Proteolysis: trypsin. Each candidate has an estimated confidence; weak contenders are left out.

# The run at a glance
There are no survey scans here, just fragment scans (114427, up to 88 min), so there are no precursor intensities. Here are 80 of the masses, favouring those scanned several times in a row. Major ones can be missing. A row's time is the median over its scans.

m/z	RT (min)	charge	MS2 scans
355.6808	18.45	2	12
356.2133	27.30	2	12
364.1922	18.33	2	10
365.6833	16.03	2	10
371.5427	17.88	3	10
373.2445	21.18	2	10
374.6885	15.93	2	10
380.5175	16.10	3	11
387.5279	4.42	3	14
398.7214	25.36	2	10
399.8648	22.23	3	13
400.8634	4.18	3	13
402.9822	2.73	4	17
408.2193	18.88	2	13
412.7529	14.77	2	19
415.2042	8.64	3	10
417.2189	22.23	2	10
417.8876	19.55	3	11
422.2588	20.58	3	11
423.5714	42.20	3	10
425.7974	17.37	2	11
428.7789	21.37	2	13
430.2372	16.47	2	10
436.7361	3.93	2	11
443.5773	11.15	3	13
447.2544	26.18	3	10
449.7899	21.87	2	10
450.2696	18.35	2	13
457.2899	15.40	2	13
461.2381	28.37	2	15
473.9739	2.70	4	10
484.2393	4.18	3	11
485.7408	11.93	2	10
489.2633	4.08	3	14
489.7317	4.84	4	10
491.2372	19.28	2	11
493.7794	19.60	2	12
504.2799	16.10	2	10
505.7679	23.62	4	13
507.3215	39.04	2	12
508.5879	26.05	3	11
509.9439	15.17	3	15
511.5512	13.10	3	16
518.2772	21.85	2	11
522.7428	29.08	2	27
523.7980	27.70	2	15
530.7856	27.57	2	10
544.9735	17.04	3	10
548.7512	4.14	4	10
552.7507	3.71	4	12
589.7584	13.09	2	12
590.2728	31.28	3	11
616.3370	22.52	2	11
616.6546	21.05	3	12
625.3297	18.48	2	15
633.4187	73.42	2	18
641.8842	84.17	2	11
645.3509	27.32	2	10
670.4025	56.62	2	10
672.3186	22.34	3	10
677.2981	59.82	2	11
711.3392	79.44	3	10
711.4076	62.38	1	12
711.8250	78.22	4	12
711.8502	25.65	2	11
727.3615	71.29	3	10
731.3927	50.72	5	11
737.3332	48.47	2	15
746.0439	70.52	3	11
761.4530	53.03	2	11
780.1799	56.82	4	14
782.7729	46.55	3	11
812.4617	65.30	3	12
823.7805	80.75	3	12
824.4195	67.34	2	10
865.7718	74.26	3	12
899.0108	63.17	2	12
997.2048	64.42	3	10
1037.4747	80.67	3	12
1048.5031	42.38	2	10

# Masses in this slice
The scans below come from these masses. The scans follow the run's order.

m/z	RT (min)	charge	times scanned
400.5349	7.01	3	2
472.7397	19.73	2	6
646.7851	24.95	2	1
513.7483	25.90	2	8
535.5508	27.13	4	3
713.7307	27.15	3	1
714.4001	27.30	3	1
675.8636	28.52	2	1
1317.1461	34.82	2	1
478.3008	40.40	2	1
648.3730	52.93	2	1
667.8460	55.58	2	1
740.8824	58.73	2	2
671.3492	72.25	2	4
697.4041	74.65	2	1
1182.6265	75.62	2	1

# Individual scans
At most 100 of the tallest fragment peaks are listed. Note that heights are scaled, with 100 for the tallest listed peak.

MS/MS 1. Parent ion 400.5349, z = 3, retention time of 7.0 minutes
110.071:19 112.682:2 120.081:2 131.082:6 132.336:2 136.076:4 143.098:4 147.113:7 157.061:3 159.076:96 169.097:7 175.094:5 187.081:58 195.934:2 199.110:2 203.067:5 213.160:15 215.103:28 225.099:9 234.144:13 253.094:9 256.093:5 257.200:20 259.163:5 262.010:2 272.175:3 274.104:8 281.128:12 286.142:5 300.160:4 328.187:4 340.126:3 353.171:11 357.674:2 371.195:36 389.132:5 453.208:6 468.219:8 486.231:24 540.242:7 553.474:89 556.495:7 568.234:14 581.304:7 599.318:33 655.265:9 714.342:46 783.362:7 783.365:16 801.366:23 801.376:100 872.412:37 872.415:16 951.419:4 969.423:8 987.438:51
Shortlist:
* IVDASDLDHSK 99%
Assignments: 110.071 -> immonium H, 131.082 -> int(AS-CO), 147.113 -> y1, 159.076 -> int(AS), 203.067 -> int(SD), 213.160 -> b2, 215.103 -> int(VD), 225.099 -> int(HS), 234.144 -> y2, 253.094 -> int(DH), 256.093 -> int(DAS-H2O), 274.104 -> int(DAS), 286.142 -> int(VDA), 300.160 -> y5^2+, 328.187 -> b3, 340.126 -> int(DHS), 357.674 -> y6^2+, 389.132 -> int(DASD), 453.208 -> int(LDHS), 468.219 -> y4-H2O, 486.231 -> y4, 581.304 -> y5-H2O, 599.318 -> y5, 714.342 -> y6, 783.362 -> y7-H2O, 801.376 -> y7, 872.412 -> y8, 969.423 -> y9-H2O, 987.438 -> y9

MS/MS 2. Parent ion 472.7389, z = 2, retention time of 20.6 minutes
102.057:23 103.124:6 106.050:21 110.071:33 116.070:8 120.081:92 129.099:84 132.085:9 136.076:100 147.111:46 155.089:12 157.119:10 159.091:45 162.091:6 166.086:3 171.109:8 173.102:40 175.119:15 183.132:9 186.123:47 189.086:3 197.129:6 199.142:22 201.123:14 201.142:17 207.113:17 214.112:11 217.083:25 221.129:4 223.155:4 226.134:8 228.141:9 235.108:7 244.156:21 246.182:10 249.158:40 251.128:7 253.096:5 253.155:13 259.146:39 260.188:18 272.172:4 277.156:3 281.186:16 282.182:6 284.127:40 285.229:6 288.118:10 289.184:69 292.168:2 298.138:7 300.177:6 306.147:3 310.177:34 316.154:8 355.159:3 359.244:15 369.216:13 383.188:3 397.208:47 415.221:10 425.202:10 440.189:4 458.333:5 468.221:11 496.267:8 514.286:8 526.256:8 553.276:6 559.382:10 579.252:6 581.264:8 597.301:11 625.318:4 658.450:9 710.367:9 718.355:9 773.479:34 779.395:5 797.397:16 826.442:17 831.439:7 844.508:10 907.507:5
Shortlist:
* FSIATDYK 99%
Assignments: 120.081 -> immonium F, 136.076 -> immonium Y, 147.111 -> y1, 207.113 -> a2, 235.108 -> b2, 288.118 -> int(ATD), 310.177 -> y2, 425.202 -> y3, 526.256 -> y4, 710.367 -> y6, 779.395 -> y7-H2O, 797.397 -> y7

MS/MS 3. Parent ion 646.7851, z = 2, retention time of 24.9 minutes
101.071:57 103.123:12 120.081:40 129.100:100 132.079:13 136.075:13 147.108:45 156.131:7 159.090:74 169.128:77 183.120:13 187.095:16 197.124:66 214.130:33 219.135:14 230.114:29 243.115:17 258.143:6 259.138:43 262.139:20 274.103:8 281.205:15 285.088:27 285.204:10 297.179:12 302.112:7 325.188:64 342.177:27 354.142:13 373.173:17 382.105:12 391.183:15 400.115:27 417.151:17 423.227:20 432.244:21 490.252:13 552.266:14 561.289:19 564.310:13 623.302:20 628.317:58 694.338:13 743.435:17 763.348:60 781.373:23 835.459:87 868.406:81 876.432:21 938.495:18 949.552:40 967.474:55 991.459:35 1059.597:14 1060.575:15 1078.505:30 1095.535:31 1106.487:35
Shortlist:
* WDDISDAVEDK 99%
Assignments: 159.090 -> immonium W, 262.139 -> y2, 302.112 -> b2, 373.173 -> y3-H2O, 391.183 -> y3, 490.252 -> y4, 561.289 -> y5, 763.348 -> y7, 876.432 -> y8, 991.459 -> y9, 1106.487 -> y10

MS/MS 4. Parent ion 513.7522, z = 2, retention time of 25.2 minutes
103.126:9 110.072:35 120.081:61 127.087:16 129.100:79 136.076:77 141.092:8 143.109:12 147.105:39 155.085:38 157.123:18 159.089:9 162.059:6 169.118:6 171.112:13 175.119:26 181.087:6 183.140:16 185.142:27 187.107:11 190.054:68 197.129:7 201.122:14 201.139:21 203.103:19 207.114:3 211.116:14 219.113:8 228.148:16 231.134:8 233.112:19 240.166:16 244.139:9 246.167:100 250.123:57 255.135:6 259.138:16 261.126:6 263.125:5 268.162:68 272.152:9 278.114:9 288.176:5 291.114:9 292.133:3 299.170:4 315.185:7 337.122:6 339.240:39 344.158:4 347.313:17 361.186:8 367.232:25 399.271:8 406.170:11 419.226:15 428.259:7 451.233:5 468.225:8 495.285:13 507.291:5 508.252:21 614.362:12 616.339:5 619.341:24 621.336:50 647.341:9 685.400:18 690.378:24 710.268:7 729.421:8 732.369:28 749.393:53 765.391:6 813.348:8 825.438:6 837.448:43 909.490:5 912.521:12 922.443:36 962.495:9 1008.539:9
Shortlist:
* NYQLFDAR 98%
Assignments: 120.081 -> immonium F, 136.076 -> immonium Y, 175.119 -> y1, 228.148 -> y2-H2O, 278.114 -> b2, 344.158 -> y3-NH3, 361.186 -> y3, 406.170 -> b3, 508.252 -> y4, 621.336 -> y5, 732.369 -> y6-NH3, 749.393 -> y6

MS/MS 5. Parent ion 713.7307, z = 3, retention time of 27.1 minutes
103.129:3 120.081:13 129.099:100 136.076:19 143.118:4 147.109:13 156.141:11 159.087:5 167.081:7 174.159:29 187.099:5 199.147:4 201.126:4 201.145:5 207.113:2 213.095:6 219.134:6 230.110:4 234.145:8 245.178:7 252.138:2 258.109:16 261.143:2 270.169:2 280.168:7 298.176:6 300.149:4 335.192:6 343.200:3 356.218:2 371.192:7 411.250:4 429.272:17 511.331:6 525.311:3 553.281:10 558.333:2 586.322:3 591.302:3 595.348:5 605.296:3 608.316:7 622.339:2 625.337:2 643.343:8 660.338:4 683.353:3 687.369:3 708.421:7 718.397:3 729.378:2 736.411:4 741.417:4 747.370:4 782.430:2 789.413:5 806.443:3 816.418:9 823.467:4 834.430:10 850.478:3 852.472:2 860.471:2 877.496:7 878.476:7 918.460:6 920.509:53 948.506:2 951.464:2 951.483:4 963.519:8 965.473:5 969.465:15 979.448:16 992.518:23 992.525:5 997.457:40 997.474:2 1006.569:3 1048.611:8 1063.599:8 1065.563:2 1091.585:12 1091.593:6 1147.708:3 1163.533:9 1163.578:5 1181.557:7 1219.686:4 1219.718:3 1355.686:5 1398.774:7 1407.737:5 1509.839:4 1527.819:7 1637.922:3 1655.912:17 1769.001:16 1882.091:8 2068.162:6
Shortlist:
* AGELLKEHNVKPDILFTSK 99%
Assignments: 120.081 -> immonium F, 230.110 -> a3, 234.145 -> y2, 258.109 -> b3, 298.176 -> y5^2+, 335.192 -> y3, 343.200 -> a4, 356.218 -> int(ELL), 371.192 -> b4, 586.322 -> int(PDILF), 595.348 -> y5, 687.369 -> int(PDILFT), 708.421 -> y6, 741.417 -> b7, 806.443 -> y7-NH3, 823.467 -> y7, 850.478 -> a8, 860.471 -> b8-H2O, 878.476 -> b8, 920.509 -> y8, 992.518 -> b9, 1048.611 -> y9, 1091.585 -> b10, 1219.686 -> b11, 1398.774 -> y12, 1527.819 -> y13, 1637.922 -> y14-H2O, 1655.912 -> y14, 1769.001 -> y15, 1882.091 -> y16, 2068.162 -> y18

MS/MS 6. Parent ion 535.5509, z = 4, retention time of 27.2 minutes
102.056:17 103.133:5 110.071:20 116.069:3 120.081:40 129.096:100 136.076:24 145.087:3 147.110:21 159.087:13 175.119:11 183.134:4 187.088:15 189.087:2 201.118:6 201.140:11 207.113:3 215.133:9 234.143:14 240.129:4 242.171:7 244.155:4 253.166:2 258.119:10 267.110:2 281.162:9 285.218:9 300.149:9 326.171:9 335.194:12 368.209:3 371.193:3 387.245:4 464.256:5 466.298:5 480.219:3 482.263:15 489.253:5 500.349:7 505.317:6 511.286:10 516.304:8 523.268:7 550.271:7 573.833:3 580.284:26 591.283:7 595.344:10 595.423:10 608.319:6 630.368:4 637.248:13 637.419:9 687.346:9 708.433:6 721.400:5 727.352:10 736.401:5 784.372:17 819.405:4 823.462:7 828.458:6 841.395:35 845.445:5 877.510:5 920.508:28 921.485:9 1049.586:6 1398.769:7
The same neutral mass as scan 5, in a different charge state and at about the same time. Shared peaks include that scan's b4, y2, y3, y5, y6, y7, y8 and y12.
Shortlist:
* AGELLKEHNVKPDILFTSK 99%
Assignments: 102.056 -> immonium E, 110.071 -> immonium H, 120.081 -> immonium F, 147.110 -> y1, 234.143 -> y2, 326.171 -> int(PDI), 335.194 -> y3, 371.193 -> b4, 464.256 -> y4-H2O, 480.219 -> int(EHNV), 482.263 -> y4, 595.344 -> y5, 708.433 -> y6, 823.462 -> y7, 828.458 -> y14^2+, 920.508 -> y8, 1398.769 -> y12

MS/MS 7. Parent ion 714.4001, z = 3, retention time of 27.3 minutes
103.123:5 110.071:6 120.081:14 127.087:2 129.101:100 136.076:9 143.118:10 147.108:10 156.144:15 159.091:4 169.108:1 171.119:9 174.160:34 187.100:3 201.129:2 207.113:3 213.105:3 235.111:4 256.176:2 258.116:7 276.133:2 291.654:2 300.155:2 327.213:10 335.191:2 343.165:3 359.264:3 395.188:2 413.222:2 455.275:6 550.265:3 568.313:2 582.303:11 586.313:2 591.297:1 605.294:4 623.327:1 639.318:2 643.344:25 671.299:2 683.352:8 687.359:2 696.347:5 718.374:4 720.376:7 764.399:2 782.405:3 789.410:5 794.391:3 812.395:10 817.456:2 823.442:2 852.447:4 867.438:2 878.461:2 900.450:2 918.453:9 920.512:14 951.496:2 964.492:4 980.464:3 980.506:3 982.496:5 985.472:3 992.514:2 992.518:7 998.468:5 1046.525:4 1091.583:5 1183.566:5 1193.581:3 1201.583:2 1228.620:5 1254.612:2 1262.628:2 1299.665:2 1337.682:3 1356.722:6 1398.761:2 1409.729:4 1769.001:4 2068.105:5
Shortlist:
* AGELLKEHNVKPDILFTSK with an M+2 precursor 90%
Assignments: 110.071 -> immonium H, 120.081 -> immonium F, 129.101 -> y1-H2O, 159.091 -> y3-H2O^2+, 335.191 -> y3, 764.399 -> y13^2+, 823.442 -> y7, 878.461 -> b8, 920.512 -> y8, 992.514 -> b9, 1091.583 -> b10, 1398.761 -> y12, 1769.001 -> y15, 2068.105 -> y18

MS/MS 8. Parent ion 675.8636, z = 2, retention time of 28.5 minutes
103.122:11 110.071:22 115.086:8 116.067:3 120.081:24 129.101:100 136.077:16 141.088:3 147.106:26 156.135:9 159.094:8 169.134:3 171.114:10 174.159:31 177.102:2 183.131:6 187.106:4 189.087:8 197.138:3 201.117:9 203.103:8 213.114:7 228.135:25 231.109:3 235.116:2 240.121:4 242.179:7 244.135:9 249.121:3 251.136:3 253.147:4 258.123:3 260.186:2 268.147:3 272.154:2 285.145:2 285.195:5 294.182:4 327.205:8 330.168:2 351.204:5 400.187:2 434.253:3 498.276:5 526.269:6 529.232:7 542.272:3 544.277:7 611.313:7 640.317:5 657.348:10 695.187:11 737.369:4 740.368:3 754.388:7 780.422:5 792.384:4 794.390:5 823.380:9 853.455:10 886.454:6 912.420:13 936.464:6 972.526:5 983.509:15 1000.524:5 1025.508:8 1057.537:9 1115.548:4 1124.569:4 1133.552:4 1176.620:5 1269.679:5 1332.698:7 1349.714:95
Shortlist:
* RPEGNSIVFGFK 55%
Assignments: 120.081 -> immonium F, 129.101 -> y1-H2O, 294.182 -> y2, 351.204 -> y3, 498.276 -> y4, 754.388 -> b7, 853.455 -> b8, 972.526 -> a9, 1000.524 -> b9, 1057.537 -> b10, 1176.620 -> y11-H2O

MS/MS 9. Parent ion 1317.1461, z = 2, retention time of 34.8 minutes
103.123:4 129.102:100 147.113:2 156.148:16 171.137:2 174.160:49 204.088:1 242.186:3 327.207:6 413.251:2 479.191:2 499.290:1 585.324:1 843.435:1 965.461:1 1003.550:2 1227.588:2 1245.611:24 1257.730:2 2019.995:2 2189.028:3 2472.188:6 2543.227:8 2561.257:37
Shortlist: not identified

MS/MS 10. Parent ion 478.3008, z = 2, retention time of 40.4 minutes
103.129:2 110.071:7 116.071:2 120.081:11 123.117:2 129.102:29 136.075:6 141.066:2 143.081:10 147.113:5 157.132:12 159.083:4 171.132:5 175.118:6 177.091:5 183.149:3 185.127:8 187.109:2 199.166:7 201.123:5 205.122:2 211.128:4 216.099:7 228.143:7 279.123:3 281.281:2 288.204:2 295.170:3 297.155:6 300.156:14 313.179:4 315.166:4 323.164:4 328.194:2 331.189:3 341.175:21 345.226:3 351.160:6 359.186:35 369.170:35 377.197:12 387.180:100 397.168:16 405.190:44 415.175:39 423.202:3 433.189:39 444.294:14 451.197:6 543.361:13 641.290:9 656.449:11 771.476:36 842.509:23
Shortlist:
* IADLVVGLR 99%
Assignments: 157.132 -> a2, 175.118 -> y1, 185.127 -> b2, 288.204 -> y2, 300.156 -> b3, 328.194 -> y3-NH3, 345.226 -> y3, 444.294 -> y4, 543.361 -> y5, 656.449 -> y6, 771.476 -> y7, 842.509 -> y8

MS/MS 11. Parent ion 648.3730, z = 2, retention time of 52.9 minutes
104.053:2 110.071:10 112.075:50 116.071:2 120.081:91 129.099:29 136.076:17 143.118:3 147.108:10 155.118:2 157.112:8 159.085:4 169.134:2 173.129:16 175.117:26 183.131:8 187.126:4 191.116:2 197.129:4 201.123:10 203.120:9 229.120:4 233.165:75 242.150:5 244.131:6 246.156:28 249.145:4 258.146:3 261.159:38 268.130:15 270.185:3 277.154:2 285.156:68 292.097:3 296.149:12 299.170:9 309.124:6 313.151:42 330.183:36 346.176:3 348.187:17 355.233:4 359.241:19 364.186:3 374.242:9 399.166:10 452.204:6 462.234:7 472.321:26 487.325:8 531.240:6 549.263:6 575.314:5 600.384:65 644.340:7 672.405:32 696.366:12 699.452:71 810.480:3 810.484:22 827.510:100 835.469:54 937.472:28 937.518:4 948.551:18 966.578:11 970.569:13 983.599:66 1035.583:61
Shortlist:
* FLSLYGQLLNK 99%
Assignments: 120.081 -> immonium F, 136.076 -> immonium Y, 233.165 -> a2, 244.131 -> y2-NH3, 261.159 -> b2, 299.170 -> int(GQL), 330.183 -> b3-H2O, 346.176 -> int(SLY-H2O), 348.187 -> b3, 355.233 -> int(QLL), 364.186 -> int(SLY), 374.242 -> y3, 462.234 -> int(LYGQ), 487.325 -> y4, 672.405 -> y6, 835.469 -> y7, 948.551 -> y8, 1035.583 -> b9

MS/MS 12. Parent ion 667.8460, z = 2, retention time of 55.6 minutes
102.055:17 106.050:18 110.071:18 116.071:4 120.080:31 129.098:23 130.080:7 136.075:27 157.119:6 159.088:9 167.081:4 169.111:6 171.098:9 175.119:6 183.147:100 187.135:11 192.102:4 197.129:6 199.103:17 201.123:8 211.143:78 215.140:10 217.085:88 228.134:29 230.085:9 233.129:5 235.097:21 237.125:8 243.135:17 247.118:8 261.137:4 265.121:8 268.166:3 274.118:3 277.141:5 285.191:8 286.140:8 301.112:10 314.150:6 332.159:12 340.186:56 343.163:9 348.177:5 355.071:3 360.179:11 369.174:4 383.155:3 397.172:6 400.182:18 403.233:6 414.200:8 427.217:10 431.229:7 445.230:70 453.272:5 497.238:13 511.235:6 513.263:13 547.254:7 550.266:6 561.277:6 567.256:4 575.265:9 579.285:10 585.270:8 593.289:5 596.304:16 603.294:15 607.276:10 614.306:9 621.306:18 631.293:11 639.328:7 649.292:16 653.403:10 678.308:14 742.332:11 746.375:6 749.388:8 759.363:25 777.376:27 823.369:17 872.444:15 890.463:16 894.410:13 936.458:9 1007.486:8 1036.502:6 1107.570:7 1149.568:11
Shortlist:
* YTLNDAVIPIES 99%
Assignments: 102.055 -> immonium E, 106.050 -> y1, 136.075 -> immonium Y, 217.085 -> y2-H2O, 235.097 -> y2, 237.125 -> a2, 265.121 -> b2, 286.140 -> int(DAV), 301.112 -> int(NDA), 340.186 -> int(PIE), 343.163 -> int(LND), 348.177 -> y3, 400.182 -> int(NDAV), 414.200 -> int(LNDA), 427.217 -> y4-H2O, 445.230 -> y4, 453.272 -> int(IPIE), 607.276 -> b5, 678.308 -> b6, 749.388 -> a7, 759.363 -> b7-H2O, 777.376 -> b7, 872.444 -> b8-H2O, 890.463 -> b8

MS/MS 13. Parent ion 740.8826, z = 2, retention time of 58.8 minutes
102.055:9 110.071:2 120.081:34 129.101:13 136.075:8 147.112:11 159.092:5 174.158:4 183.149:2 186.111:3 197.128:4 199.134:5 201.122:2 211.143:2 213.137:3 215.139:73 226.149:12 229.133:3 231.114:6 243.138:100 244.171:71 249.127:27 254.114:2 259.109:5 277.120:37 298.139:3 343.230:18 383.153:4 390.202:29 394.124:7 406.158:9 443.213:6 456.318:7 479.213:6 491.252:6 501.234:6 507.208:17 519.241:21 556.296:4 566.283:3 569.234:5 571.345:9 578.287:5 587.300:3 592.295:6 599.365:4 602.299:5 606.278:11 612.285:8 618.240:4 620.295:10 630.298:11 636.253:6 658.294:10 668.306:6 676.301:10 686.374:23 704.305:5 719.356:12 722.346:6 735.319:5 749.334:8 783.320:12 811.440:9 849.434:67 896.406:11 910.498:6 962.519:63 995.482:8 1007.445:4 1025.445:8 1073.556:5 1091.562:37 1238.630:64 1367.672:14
Shortlist:
* IEFELYDDIVPK 99%
Assignments: 102.055 -> immonium E, 120.081 -> immonium F, 129.101 -> y1-H2O, 136.075 -> immonium Y, 147.112 -> y1, 197.128 -> int(VP), 215.139 -> a2, 259.109 -> int(EF-H2O), 277.120 -> int(EF), 343.230 -> y3, 390.202 -> b3, 394.124 -> int(YDD), 406.158 -> int(EFE), 443.213 -> int(DDIV), 456.318 -> y4, 491.252 -> a4, 501.234 -> b4-H2O, 507.208 -> int(LYDD), 519.241 -> b4, 571.345 -> y5, 686.374 -> y6, 849.434 -> y7, 962.519 -> y8, 1025.445 -> b8, 1073.556 -> y9-H2O, 1091.562 -> y9, 1238.630 -> y10, 1367.672 -> y11

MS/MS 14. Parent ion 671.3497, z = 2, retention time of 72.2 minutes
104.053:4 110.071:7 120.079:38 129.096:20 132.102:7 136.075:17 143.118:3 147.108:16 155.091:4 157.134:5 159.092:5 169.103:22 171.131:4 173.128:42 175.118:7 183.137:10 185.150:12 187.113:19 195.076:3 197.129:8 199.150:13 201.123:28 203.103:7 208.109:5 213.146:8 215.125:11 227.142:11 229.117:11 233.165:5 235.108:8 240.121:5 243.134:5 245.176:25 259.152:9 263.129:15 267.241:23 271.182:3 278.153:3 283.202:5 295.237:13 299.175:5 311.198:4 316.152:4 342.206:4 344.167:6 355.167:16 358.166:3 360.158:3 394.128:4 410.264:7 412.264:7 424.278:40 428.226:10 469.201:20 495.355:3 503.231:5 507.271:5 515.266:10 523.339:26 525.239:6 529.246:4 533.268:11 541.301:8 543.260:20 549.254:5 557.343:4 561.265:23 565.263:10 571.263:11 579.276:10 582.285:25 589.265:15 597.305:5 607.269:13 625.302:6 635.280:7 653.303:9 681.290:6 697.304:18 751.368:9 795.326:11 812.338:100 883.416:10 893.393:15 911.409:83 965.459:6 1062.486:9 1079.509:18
Shortlist:
* NPEQLDDVVSIL 99%
Assignments: 132.102 -> y1, 195.076 -> b2-NH3, 469.201 -> b4, 565.263 -> b5-NH3, 582.285 -> b5, 697.304 -> b6, 812.338 -> b7, 883.416 -> a8, 893.393 -> b8-H2O, 911.409 -> b8

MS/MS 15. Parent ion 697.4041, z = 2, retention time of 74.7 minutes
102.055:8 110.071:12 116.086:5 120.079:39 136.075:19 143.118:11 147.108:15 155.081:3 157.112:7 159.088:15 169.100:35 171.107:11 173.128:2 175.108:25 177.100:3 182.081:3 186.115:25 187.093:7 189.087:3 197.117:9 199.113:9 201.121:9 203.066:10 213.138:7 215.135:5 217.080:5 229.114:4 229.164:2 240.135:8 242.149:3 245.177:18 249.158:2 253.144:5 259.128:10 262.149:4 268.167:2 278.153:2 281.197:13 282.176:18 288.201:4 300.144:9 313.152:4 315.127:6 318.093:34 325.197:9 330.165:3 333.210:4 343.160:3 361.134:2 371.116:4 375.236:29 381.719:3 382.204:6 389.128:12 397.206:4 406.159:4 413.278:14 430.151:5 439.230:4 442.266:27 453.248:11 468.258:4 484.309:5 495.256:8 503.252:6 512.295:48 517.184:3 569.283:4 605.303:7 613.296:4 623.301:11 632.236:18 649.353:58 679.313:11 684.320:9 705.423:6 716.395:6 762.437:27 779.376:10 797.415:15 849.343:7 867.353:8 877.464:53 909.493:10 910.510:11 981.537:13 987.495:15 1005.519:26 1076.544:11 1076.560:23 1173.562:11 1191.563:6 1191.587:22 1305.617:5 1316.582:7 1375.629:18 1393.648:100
Shortlist:
* AVANVNDIIAPALI 40%
Assignments: 143.118 -> a2, 242.149 -> b3, 413.278 -> y4, 484.309 -> y5, 684.320 -> b7, 797.415 -> b8, 910.510 -> b9, 981.537 -> b10

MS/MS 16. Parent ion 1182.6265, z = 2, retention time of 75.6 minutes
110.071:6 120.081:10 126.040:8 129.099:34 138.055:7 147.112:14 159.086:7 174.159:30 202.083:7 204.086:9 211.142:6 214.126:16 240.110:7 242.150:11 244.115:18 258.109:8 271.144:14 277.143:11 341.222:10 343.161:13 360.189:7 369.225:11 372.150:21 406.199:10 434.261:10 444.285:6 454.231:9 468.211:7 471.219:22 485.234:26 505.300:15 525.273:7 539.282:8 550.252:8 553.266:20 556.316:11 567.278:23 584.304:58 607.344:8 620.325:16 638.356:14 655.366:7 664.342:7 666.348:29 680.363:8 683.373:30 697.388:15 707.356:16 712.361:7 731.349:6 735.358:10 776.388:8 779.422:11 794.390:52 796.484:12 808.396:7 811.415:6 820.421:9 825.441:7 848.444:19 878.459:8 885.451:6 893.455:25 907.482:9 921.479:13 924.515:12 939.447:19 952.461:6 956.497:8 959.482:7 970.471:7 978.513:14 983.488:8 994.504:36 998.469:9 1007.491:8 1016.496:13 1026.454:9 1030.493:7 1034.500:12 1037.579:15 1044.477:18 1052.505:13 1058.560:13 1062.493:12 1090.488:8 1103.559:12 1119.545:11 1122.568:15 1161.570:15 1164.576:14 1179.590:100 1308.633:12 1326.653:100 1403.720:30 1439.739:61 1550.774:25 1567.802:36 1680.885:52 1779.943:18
Shortlist:
* VNEQLVLQLFGQTVSSDASSIK with an M+1 precursor 99%
Assignments: 120.081 -> immonium F, 147.112 -> y1, 242.150 -> int(QL), 258.109 -> int(EQ), 343.161 -> b3, 372.150 -> int(NEQ), 434.261 -> y4, 471.219 -> b4, 485.234 -> int(NEQL), 505.300 -> y5, 553.266 -> y11-NH3^2+, 567.278 -> b5-NH3, 584.304 -> b5, 620.325 -> y6, 666.348 -> b6-NH3, 683.373 -> b6, 707.356 -> y7, 776.388 -> y8-H2O, 779.422 -> b7-NH3, 794.390 -> y8, 893.455 -> y9, 907.482 -> b8-NH3, 924.515 -> b8, 994.504 -> y10, 1122.568 -> y11, 1161.570 -> y12-H2O, 1179.590 -> y12, 1308.633 -> y13-H2O, 1326.653 -> y13, 1439.739 -> y14, 1550.774 -> y15-NH3, 1567.802 -> y15, 1680.885 -> y16, 1779.943 -> y17

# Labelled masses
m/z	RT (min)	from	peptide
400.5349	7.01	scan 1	IVDASDLDHSK
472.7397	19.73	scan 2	FSIATDYK
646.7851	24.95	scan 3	WDDISDAVEDK
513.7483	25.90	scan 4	NYQLFDAR
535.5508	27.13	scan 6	AGELLKEHNVKPDILFTSK
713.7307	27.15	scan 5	AGELLKEHNVKPDILFTSK
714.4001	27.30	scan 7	AGELLKEHNVKPDILFTSK with an M+2 precursor
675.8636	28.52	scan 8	RPEGNSIVFGFK (uncertain)
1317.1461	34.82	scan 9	unknown
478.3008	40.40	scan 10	IADLVVGLR
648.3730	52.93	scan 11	FLSLYGQLLNK
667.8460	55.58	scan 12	YTLNDAVIPIES
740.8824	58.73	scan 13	IEFELYDDIVPK
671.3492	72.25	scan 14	NPEQLDDVVSIL
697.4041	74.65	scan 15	AVANVNDIIAPALI (only a guess)
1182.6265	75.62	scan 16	VNEQLVLQLFGQTVSSDASSIK with an M+1 precursor